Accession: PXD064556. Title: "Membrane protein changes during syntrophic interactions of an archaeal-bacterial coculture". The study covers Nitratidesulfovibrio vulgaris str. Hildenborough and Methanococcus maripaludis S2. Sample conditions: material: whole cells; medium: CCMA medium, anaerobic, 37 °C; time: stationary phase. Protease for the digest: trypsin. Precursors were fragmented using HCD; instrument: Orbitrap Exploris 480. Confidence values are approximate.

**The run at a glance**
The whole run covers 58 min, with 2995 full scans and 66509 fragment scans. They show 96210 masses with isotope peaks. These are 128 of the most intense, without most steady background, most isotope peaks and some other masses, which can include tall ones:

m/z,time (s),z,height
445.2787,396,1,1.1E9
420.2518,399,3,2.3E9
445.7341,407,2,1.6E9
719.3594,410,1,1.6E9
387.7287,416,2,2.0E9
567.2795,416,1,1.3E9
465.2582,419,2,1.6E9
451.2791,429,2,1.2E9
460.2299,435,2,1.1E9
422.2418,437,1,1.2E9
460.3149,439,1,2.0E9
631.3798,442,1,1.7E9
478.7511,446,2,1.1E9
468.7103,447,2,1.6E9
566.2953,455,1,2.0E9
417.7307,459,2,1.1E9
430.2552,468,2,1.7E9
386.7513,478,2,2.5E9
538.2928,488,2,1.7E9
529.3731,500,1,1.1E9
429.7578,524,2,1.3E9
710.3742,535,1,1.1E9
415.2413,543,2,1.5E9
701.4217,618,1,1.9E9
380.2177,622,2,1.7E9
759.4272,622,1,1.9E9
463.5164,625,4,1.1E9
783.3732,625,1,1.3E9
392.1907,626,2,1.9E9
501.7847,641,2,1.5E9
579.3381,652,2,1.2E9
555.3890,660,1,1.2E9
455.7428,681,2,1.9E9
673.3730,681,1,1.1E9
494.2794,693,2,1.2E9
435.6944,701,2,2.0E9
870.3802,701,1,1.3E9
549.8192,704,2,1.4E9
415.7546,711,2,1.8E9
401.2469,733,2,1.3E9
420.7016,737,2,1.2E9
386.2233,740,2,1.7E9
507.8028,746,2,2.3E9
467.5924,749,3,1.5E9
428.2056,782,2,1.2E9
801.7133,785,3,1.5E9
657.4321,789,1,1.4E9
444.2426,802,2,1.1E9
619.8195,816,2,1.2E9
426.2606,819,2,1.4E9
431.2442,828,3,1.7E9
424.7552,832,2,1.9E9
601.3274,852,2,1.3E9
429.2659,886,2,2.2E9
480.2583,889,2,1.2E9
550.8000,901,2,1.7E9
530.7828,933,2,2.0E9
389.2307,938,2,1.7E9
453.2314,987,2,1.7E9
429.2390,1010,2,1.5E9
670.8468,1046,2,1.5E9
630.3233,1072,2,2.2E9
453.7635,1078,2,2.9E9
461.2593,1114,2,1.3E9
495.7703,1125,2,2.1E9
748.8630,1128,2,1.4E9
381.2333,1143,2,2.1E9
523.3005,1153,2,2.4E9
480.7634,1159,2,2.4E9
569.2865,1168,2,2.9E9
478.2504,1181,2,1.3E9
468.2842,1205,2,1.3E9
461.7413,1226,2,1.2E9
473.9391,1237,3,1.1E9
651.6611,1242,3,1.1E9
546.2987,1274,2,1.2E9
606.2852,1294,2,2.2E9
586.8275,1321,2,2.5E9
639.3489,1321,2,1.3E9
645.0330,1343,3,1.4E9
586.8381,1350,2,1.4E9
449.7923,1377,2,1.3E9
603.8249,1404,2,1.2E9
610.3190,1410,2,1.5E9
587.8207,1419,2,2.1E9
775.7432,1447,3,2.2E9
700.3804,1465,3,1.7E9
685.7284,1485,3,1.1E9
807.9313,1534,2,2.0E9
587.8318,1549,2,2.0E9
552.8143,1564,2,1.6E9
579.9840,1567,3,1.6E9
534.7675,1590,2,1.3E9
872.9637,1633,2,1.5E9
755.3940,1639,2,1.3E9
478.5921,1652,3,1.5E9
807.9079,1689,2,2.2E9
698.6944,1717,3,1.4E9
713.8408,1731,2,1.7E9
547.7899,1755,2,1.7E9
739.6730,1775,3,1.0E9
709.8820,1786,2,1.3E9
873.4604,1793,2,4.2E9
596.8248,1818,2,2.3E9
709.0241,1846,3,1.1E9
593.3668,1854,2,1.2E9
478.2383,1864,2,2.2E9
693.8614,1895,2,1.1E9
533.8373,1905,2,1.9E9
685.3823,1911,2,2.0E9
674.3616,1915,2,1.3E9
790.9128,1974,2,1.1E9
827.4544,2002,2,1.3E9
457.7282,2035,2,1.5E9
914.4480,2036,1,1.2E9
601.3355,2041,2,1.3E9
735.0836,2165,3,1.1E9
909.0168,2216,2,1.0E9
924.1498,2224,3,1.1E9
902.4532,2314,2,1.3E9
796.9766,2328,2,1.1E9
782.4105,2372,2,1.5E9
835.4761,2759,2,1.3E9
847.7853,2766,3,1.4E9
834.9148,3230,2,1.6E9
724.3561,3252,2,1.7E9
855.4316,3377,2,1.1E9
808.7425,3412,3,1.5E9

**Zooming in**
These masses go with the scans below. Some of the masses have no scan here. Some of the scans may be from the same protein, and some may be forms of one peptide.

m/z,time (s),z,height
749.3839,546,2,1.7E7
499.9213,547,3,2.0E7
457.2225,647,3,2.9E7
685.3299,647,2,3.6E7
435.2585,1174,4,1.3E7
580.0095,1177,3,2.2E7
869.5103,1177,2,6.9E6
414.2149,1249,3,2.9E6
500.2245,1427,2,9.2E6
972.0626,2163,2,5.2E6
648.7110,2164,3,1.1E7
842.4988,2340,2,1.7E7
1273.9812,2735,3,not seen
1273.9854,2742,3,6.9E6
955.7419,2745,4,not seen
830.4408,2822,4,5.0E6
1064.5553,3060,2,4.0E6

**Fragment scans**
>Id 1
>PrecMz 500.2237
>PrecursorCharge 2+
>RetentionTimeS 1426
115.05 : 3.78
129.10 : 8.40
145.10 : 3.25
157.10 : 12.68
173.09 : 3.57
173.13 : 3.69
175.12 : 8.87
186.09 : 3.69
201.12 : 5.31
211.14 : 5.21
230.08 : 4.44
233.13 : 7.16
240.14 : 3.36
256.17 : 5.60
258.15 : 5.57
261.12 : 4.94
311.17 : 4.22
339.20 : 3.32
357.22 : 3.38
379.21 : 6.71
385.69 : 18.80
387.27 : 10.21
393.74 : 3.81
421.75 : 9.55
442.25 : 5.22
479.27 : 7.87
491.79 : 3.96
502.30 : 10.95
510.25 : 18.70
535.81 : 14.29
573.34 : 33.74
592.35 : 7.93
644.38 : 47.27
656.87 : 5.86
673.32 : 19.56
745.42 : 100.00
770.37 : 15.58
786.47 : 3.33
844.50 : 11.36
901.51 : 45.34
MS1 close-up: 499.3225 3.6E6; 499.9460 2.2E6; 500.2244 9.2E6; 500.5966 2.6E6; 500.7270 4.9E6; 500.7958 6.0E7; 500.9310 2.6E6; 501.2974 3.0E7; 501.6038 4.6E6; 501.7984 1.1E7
Call: GGDPYMFGR (confident)
Fragment assignments:
175.12  y1
379.21  y3
510.25  y4
673.32  y5
770.37  y6
385.69  y6 2+
115.05  b2
230.08  b3
Another precursor seems to contribute: VGVTAADVLR [z=2] - b2 157.10, b3 256.17, b4 357.22, y3 387.27, y4 502.30, y5 573.34, y6 644.38, y7 745.42, y8 844.50, y9 901.51

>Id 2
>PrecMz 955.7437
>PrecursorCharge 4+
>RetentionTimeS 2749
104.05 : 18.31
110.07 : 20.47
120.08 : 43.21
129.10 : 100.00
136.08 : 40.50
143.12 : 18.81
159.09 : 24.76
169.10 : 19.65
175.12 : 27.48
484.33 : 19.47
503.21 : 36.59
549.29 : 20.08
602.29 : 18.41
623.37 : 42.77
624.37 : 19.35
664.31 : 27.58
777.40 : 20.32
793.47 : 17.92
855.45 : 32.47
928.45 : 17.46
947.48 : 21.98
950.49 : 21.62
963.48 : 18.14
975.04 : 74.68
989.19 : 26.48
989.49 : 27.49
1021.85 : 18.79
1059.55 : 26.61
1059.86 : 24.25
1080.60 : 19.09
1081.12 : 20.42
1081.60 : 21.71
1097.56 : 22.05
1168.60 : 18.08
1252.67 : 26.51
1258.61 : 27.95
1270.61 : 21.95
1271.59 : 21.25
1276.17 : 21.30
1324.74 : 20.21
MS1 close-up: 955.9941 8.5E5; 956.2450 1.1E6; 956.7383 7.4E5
Call: GGEEAEELLDAGVPFEEVPGVTSAIAGPAYAGIPLTHR (tentative)
Fragment assignments:
175.12  y1
623.37  y5
793.47  y7
975.04  y20 2+
1080.60  y10-H2O
503.21  internal PFEE
602.29  internal PFEEV
110.07  Imm-H
120.08  Imm-F
136.08  Imm-Y

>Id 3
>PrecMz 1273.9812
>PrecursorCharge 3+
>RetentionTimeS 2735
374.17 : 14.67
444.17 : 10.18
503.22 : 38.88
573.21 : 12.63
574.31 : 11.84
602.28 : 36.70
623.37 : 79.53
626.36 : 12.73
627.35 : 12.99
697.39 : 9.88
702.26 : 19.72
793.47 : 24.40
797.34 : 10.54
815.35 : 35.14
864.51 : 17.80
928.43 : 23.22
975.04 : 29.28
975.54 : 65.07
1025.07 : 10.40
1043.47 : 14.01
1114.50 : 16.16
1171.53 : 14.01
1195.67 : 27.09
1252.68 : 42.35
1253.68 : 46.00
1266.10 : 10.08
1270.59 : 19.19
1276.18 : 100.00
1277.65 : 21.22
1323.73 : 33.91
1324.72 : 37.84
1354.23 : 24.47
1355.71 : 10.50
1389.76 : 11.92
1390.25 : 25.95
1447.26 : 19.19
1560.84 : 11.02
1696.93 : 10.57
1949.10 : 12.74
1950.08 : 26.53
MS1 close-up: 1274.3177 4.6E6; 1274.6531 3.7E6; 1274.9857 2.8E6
Call: GGEEAEELLDAGVPFEEVPGVTSAIAGPAYAGIPLTHR (fairly confident)
Fragment assignments:
623.37  y5
793.47  y7
864.51  y8
1195.67  y11
1252.68  y12
1323.73  y13
1949.10  y20
975.04  y20 2+
444.17  b5
573.21  b6
702.26  b7
815.35  b8
928.43  b9
1043.47  b10
1114.50  b11
1171.53  b12
1270.59  b13
797.34  b8-H2O
374.17  internal PFE
503.22  internal PFEE
602.28  internal PFEEV
975.54  y20 2+ 13C
1253.68  y12 13C
1324.72  y13 13C

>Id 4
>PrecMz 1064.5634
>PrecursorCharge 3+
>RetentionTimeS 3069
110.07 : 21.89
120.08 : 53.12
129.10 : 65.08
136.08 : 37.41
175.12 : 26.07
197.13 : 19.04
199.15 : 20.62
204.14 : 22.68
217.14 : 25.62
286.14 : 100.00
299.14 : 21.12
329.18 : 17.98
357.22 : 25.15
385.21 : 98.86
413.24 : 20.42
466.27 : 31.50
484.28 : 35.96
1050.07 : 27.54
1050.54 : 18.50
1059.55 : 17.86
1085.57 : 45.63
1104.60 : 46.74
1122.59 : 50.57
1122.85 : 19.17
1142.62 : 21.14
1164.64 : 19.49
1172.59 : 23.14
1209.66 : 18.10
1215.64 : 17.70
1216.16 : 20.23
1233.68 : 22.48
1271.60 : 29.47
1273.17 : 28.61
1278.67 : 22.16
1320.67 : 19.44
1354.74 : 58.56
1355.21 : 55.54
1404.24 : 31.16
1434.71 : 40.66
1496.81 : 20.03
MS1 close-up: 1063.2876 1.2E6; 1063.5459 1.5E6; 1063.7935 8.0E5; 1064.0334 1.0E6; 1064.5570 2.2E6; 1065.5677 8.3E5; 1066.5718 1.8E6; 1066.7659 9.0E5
Call: ADVVVYDFLAN[Deamidated]DAFLAYAKPDAEIIYVGK (fairly confident)
Fragment assignments:
204.14  y2
466.27  y4
1104.60  y10
1085.57  y20 2+
1215.64  y22 2+
1273.17  y23 2+
1404.24  y25 2+
286.14  b3
385.21  b4
484.28  b5
129.10  y1-H2O
357.22  a4
199.15  internal VV
413.24  internal DVVV
120.08  Imm-F
136.08  Imm-Y

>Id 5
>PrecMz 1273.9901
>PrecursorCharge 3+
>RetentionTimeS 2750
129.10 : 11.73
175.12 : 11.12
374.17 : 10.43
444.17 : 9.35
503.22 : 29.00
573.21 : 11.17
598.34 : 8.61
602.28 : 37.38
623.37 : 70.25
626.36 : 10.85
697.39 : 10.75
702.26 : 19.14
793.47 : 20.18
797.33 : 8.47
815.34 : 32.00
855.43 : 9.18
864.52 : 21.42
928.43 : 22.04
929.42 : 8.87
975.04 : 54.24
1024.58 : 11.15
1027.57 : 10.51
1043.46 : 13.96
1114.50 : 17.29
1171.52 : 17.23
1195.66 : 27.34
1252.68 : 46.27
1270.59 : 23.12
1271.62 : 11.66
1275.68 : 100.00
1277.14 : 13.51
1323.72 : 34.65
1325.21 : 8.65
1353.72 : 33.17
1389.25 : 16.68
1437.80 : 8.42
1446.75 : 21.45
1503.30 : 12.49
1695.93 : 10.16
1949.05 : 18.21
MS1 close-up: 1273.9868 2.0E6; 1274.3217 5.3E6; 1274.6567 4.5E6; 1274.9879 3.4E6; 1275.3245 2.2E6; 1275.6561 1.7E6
The same precursor as scan 3 and at about the same time. Shared peaks include that scan's y5, y7, y8, y11, y12, y13, y20 and y20 2+.
Call: GGEEAEELLDAGVPFEEVPGVTSAIAGPAYAGIPLTHR (fairly confident)
Fragment assignments:
175.12  y1
623.37  y5
793.47  y7
864.52  y8
1027.57  y9
1195.66  y11
598.34  y11 2+
1252.68  y12
1323.72  y13
1695.93  y17
1949.05  y20
975.04  y20 2+
1024.58  y21 2+
1275.68  y25 2+
1325.21  y26 2+
1353.72  y27 2+
1389.25  y28 2+
1446.75  y29 2+
1503.30  y30 2+
444.17  b5
573.21  b6
702.26  b7
815.34  b8
928.43  b9
1043.46  b10
1114.50  b11
1171.52  b12
1270.59  b13
797.33  b8-H2O
374.17  internal PFE
503.22  internal PFEE
602.28  internal PFEEV

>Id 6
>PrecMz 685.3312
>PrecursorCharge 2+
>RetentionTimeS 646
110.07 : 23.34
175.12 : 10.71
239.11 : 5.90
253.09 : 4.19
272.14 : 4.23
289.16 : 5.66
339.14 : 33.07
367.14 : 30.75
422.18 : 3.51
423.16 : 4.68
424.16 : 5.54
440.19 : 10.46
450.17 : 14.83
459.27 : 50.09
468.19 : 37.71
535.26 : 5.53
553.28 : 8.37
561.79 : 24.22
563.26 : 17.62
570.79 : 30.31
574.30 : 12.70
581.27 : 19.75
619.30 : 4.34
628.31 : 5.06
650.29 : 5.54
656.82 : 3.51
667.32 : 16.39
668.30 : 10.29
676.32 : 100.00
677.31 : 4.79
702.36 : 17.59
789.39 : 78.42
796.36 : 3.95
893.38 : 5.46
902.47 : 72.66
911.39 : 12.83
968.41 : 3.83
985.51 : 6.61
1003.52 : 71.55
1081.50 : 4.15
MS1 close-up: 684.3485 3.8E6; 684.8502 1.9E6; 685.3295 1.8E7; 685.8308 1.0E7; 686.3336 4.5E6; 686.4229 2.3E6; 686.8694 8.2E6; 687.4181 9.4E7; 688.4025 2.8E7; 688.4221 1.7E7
Call: GGDHTLSQDGINR (confident)
Fragment assignments:
175.12  y1
289.16  y2
459.27  y4
574.30  y5
702.36  y6
789.39  y7
902.47  y8
1003.52  y9
570.79  y10 2+
628.31  y11 2+
656.82  y12 2+
367.14  b4
468.19  b5
581.27  b6
668.30  b7
796.36  b8
911.39  b9
968.41  b10
1081.50  b11
272.14  y2-NH3
985.51  y9-H2O
561.79  y10-H2O 2+
619.30  y11-H2O 2+
450.17  b5-H2O
563.26  b6-H2O
650.29  b7-H2O
893.38  b9-H2O
339.14  a4
440.19  a5
553.28  a6
676.32  parent-H2O 2+
239.11  internal HT
253.09  internal DH
110.07  Imm-H

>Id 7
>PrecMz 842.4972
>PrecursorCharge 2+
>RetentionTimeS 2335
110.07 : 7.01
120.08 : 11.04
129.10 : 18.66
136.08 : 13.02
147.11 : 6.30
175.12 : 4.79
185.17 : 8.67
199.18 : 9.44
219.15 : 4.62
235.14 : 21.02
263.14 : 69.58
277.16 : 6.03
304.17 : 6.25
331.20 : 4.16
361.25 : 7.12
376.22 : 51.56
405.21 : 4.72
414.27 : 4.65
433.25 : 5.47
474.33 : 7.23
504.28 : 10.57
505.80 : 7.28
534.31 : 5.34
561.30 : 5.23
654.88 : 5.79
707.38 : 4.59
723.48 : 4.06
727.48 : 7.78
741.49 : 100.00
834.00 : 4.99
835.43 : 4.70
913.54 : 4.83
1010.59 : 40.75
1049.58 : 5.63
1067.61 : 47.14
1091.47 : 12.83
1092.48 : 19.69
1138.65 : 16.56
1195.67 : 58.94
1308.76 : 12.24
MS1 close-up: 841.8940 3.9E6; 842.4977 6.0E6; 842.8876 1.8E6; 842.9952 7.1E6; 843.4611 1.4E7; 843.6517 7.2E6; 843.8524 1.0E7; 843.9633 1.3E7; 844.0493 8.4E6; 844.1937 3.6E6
Call: VYLIGAGPGDPGLLTLK (confident)
Fragment assignments:
147.11  y1
361.25  y3
474.33  y4
741.49  y7
913.54  y9
1010.59  y10
505.80  y10 2+
1067.61  y11
534.31  y11 2+
1138.65  y12
1195.67  y13
1308.76  y14
654.88  y14 2+
263.14  b2
376.22  b3
129.10  y1-H2O
723.48  y7-H2O
235.14  a2
277.16  internal YL
136.08  Imm-Y

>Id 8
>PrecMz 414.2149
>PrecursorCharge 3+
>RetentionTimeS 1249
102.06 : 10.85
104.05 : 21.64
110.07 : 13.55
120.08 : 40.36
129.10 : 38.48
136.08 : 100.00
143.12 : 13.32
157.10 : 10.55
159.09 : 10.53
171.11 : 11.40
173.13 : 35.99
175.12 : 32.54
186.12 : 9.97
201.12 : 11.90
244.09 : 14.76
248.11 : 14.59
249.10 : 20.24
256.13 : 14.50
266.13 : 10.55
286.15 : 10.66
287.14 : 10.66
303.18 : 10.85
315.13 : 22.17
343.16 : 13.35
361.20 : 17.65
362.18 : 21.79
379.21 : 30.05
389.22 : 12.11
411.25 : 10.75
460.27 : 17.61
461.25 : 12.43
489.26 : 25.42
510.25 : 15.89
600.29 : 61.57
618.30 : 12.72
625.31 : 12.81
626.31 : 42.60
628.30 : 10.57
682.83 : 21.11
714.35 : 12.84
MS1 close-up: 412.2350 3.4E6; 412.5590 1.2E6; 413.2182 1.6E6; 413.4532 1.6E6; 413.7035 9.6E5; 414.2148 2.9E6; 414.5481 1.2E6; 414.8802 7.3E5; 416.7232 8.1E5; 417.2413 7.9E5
Call: LKGGDPYMFGR (tentative)
Fragment assignments:
175.12  y1
379.21  y3
510.25  y4
361.20  y3-H2O
362.18  y3-NH3
714.35  b7-NH3
104.05  Imm-M
120.08  Imm-F
136.08  Imm-Y

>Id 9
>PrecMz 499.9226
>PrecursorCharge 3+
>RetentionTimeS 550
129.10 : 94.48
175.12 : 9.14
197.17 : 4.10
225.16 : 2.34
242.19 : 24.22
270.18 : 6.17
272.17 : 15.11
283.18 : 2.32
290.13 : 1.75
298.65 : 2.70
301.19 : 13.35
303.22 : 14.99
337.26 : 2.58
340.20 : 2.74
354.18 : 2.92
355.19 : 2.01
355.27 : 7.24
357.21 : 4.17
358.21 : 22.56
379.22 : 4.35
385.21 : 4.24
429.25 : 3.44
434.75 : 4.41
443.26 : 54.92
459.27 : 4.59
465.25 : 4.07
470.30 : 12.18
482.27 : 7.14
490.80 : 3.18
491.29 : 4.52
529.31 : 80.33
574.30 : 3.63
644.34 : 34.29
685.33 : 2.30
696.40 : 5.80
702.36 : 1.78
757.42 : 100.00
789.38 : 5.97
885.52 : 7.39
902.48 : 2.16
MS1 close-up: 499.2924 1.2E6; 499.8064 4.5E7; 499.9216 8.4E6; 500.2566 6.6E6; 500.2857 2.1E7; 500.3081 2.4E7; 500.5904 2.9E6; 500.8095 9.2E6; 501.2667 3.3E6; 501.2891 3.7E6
Relative to scan 6, this peptide measures about 128.10 Da heavier. Shared peaks include scan 6's y1, y4, y5, y6, y7 and y8.
Call: KGGDHTLSQDGINR (fairly confident)
Fragment assignments:
175.12  y1
459.27  y4
574.30  y5
702.36  y6
789.38  y7
902.48  y8
685.33  y13 2+
298.65  b6 2+
290.13  b6-NH3 2+
Another precursor seems to contribute: IKIDPEKR [z=2] - b2 242.19, y2 303.22, b3 355.27, b4 470.30, y4 529.31, y5 644.34, b6 696.40, y6 757.42, y7 885.52

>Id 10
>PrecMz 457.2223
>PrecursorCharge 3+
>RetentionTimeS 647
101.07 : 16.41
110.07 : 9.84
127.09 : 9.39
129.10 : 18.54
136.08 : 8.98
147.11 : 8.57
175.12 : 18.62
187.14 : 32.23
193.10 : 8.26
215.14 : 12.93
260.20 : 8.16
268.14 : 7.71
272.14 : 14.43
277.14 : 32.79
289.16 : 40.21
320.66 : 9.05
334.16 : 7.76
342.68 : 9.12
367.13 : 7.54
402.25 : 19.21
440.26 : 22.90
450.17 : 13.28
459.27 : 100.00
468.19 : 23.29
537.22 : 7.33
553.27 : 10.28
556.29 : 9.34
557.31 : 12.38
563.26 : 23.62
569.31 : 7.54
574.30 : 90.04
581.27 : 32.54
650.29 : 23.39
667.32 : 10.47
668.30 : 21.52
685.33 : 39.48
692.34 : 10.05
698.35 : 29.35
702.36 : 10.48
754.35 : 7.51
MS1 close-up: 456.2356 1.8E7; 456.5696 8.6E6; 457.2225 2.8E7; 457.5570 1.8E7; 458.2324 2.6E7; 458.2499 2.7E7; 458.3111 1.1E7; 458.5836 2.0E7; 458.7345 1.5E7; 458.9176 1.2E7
The same neutral mass as scan 6, at another charge and at about the same time. The peaks in common include scan 6's b5, b6, b7, y1, y2, y4, y5 and y6.
Call: GGDHTLSQDGINR (confident)
Fragment assignments:
175.12  y1
289.16  y2
402.25  y3
459.27  y4
574.30  y5
702.36  y6
468.19  b5
581.27  b6
668.30  b7
272.14  y2-NH3
556.29  y5-H2O
685.33  y6-NH3
342.68  y6-H2O 2+
450.17  b5-H2O
563.26  b6-H2O
650.29  b7-H2O
553.27  a6
187.14  internal TL-CO
215.14  internal TL
101.07  Imm-Q
110.07  Imm-H

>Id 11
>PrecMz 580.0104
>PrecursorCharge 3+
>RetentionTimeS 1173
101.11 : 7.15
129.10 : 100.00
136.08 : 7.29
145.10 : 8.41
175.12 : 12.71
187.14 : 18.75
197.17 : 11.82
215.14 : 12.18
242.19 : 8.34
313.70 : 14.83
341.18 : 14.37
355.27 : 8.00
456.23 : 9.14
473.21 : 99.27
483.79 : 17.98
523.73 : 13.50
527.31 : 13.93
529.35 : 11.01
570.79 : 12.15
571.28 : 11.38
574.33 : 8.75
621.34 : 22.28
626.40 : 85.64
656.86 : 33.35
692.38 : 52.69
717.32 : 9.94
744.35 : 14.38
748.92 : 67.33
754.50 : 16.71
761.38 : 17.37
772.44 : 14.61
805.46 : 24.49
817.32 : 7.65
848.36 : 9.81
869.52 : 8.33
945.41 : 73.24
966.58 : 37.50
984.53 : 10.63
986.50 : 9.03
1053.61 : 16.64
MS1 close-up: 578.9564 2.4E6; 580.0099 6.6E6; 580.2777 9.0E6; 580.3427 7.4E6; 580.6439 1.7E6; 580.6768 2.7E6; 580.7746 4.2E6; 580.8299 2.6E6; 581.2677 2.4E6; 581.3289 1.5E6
Call: KLIAAGMSPDKPAALVR (confident)
Fragment assignments:
175.12  y1
529.35  y5
626.40  y6
313.70  y6 2+
754.50  y7
869.52  y8
966.58  y9
483.79  y9 2+
1053.61  y10
527.31  y10 2+
621.34  y12 2+
656.86  y13 2+
692.38  y14 2+
748.92  y15 2+
805.46  y16 2+
242.19  b2
355.27  b3
772.44  b8
984.53  b10
101.11  a1
574.33  parent-NH3 3+
341.18  internal PDK

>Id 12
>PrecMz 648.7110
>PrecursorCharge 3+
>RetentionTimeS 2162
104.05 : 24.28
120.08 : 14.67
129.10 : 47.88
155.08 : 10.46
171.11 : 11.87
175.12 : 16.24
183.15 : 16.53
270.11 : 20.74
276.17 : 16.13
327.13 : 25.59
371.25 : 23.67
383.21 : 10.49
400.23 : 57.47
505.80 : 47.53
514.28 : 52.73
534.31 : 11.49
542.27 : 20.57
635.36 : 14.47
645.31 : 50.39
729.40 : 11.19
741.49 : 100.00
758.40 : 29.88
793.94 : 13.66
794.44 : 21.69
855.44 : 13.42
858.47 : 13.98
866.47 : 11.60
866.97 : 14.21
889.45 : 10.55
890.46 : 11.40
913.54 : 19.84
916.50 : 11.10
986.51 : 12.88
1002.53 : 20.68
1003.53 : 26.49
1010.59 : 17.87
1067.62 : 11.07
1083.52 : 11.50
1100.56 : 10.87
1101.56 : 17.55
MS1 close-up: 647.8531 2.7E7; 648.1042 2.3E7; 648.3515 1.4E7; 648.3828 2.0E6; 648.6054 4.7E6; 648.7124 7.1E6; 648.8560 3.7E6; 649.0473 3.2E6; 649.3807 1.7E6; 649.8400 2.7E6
Call: MKVYLIGAGPGDPGLLTLK with an M+1 precursor (fairly confident)
Fragment assignments:
741.49  y7
371.25  y7 2+
913.54  y9
1010.59  y10
505.80  y10 2+
1067.62  y11
534.31  y11 2+
635.36  b5
129.10  y1-H2O
916.50  b9-NH3
270.11  internal PGD
327.13  internal GPGD
104.05  Imm-M

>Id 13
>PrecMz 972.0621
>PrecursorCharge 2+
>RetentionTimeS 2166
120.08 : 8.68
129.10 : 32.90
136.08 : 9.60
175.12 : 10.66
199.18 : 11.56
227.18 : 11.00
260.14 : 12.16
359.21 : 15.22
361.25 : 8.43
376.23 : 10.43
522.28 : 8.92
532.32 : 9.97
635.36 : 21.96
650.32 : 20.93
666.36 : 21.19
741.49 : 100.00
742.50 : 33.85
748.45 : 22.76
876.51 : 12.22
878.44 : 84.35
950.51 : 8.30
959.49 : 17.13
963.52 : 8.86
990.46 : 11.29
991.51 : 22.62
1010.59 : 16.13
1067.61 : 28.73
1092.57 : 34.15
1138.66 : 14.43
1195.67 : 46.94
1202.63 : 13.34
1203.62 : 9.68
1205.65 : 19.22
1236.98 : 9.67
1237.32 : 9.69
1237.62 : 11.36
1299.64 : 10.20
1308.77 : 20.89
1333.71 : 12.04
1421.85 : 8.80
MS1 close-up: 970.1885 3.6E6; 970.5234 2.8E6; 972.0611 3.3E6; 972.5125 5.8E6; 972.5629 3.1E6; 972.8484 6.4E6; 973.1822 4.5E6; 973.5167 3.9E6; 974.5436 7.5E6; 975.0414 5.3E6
Relative to scan 7, this peptide measures about 259.13 Da heavier. Recurring here: scan 7's y3, y7, y10, y11, y12, y13 and y14. Shifted by that mass: scan 7's b2 to 522.28 (b4 here), b3 to 635.36 (b5 here).
Call: MKVYLIGAGPGDPGLLTLK (confident)
Fragment assignments:
361.25  y3
741.49  y7
1010.59  y10
1067.61  y11
1138.66  y12
1195.67  y13
1308.77  y14
1421.85  y15
260.14  b2
359.21  b3
522.28  b4
635.36  b5
748.45  b6
876.51  b8
1202.63  b12
129.10  y1-H2O
376.23  internal VYL
136.08  Imm-Y
Another precursor seems to contribute: LIESGKAEMPADGLAVQLTLPDGTVYAR [z=3] - y1 175.12, b2 227.18, y6 666.36, y8 878.44, b9 959.49, y10 1092.57, b13 1299.64, y12 1333.71

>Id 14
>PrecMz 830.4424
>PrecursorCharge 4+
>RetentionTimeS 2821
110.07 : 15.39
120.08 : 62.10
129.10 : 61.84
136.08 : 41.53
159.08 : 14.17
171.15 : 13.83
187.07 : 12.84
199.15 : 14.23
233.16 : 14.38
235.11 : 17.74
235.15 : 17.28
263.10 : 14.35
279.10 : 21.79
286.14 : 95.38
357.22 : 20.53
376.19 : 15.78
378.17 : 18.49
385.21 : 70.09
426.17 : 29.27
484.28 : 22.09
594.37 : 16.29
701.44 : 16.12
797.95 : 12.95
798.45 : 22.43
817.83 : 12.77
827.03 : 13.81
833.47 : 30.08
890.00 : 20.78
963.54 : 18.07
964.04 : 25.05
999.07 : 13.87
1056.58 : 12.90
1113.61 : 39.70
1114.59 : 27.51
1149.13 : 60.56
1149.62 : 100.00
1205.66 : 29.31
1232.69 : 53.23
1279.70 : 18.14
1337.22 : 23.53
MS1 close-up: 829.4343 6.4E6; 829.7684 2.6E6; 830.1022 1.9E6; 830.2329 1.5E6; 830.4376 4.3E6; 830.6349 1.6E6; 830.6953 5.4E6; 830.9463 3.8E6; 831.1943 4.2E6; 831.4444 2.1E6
Against scan 4, the neutral mass is about 127.07 Da heavier. Recurring here: that scan's b3, b4 and b5. Moved by the same mass, divided by the ion's charge: scan 4's y20 2+ to 1149.13 (y21 2+ here).
Call: ADVVVYDFLANDAFLAYAKPDAEIIYVGKK (confident)
Fragment assignments:
594.37  y5
1232.69  y11
797.95  y14 2+
833.47  y15 2+
890.00  y16 2+
963.54  y17 2+
999.07  y18 2+
1056.58  y19 2+
1113.61  y20 2+
1149.13  y21 2+
1205.66  y22 2+
187.07  b2
286.14  b3
385.21  b4
484.28  b5
129.10  y1-H2O
159.08  a2
357.22  a4
171.15  internal VV-CO
199.15  internal VV
235.11  internal AY
263.10  internal DF
279.10  internal YD
376.19  internal DFL
378.17  internal VYD
426.17  internal YDF
120.08  Imm-F
136.08  Imm-Y
798.45  y14 2+ 13C
964.04  y17 2+ 13C
1149.62  y21 2+ 13C

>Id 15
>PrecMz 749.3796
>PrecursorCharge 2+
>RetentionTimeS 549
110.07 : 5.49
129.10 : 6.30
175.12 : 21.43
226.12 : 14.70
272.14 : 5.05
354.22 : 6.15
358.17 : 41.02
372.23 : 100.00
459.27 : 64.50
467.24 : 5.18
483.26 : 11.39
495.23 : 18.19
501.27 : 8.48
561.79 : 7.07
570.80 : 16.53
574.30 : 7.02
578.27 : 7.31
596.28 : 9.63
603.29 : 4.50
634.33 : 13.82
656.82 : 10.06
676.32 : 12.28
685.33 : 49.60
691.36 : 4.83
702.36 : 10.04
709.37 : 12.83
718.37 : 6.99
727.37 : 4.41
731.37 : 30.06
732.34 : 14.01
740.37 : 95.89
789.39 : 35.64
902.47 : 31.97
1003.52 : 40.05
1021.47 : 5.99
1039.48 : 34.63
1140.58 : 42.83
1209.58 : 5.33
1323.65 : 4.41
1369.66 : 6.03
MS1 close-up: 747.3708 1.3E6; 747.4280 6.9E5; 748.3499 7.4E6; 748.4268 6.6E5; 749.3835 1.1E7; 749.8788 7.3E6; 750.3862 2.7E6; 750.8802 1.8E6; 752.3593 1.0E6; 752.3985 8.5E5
Same neutral mass as scan 9, at another charge and at about the same time. The peaks in common include scan 9's y1, y4, y5, y6, y7, y8 and y13 2+.
Call: KGGDHTLSQDGINR (confident)
Fragment assignments:
175.12  y1
459.27  y4
574.30  y5
702.36  y6
789.39  y7
902.47  y8
1003.52  y9
1140.58  y10
570.80  y10 2+
656.82  y12 2+
1369.66  y13
685.33  y13 2+
358.17  b4
495.23  b5
596.28  b6
709.37  b7
1039.48  b10
1209.58  b12
272.14  y2-NH3
561.79  y10-H2O 2+
676.32  y13-H2O 2+
226.12  b3-NH3
578.27  b6-H2O
691.36  b7-H2O
1021.47  b10-H2O
740.37  parent-H2O 2+
110.07  Imm-H

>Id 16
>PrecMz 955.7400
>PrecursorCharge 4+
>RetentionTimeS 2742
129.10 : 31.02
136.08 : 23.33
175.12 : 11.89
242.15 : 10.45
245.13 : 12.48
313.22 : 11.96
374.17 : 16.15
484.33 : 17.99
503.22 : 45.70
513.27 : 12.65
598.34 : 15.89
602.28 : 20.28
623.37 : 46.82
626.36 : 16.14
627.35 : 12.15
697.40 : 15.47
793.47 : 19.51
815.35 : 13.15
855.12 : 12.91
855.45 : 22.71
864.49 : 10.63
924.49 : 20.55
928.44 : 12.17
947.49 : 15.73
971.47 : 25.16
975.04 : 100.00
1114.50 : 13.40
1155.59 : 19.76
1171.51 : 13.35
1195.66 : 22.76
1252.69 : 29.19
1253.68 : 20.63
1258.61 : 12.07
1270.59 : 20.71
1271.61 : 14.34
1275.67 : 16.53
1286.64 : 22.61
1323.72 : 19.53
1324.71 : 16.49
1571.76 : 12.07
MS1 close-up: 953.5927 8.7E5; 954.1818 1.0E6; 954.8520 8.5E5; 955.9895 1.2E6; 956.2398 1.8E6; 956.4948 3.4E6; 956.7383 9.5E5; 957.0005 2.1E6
The same neutral mass as scan 3, in a different charge state and at about the same time. The peaks in common include that scan's b12, b13, y5, y7, y11, y12, y13 and y20 2+.
Call: GGEEAEELLDAGVPFEEVPGVTSAIAGPAYAGIPLTHR (fairly confident)
Fragment assignments:
175.12  y1
623.37  y5
793.47  y7
1195.66  y11
598.34  y11 2+
1252.69  y12
1323.72  y13
975.04  y20 2+
1275.67  y25 2+
815.35  b8
928.44  b9
1114.50  b11
1171.51  b12
1270.59  b13
245.13  internal PF
374.17  internal PFE
503.22  internal PFEE
513.27  internal PGVTSA
602.28  internal PFEEV
136.08  Imm-Y
Another precursor seems to contribute: IAGVADVMALGM[Oxidation]DMFKVK [z=2] - b3 242.15, b7 626.36, y8 971.47, y10 1155.59, y11 1286.64

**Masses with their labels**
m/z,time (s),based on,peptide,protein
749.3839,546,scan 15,KGGDHTLSQDGINR,uroporphyrinogen-III C-methyltransferase (Q72E45)
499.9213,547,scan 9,KGGDHTLSQDGINR,uroporphyrinogen-III C-methyltransferase (Q72E45)
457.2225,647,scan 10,GGDHTLSQDGINR,uroporphyrinogen-III C-methyltransferase (Q72E45)
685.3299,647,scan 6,GGDHTLSQDGINR,uroporphyrinogen-III C-methyltransferase (Q72E45)
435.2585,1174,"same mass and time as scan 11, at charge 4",KLIAAGMSPDKPAALVR,uroporphyrinogen-III C-methyltransferase (Q72E45)
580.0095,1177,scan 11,KLIAAGMSPDKPAALVR,uroporphyrinogen-III C-methyltransferase (Q72E45)
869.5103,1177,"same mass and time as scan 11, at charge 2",KLIAAGMSPDKPAALVR,uroporphyrinogen-III C-methyltransferase (Q72E45)
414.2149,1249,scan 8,LKGGDPYMFGR (only a guess),"uroporphyrinogen-III C-methyltransferase (Q72E45), if the peptide is right"
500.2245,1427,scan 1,GGDPYMFGR,uroporphyrinogen-III C-methyltransferase (Q72E45)
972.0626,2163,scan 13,MKVYLIGAGPGDPGLLTLK,uroporphyrinogen-III C-methyltransferase (Q72E45)
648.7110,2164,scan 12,MKVYLIGAGPGDPGLLTLK with an M+1 precursor,uroporphyrinogen-III C-methyltransferase (Q72E45)
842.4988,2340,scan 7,VYLIGAGPGDPGLLTLK,uroporphyrinogen-III C-methyltransferase (Q72E45)
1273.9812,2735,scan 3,GGEEAEELLDAGVPFEEVPGVTSAIAGPAYAGIPLTHR,uroporphyrinogen-III C-methyltransferase (Q72E45)
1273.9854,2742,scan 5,GGEEAEELLDAGVPFEEVPGVTSAIAGPAYAGIPLTHR,uroporphyrinogen-III C-methyltransferase (Q72E45)
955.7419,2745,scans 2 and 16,GGEEAEELLDAGVPFEEVPGVTSAIAGPAYAGIPLTHR,uroporphyrinogen-III C-methyltransferase (Q72E45)
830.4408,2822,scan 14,ADVVVYDFLANDAFLAYAKPDAEIIYVGKK,uroporphyrinogen-III C-methyltransferase (Q72E45)
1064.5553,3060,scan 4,ADVVVYDFLAN[Deamidated]DAFLAYAKPDAEIIYVGK,uroporphyrinogen-III C-methyltransferase (Q72E45)

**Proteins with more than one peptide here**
- Scans 1, 3, 4, 5, 6, 7, 9, 10, 11, 12, 13, 14, 15 and 16: 9 peptides of uroporphyrinogen-III C-methyltransferase (DVU_0734, Q72E45, Nitratidesulfovibrio vulgaris). These scans cover residues 1-19, 27-69, 86-132 and 181-197 of its 503 residues. Scans 2 and 8 may belong here too.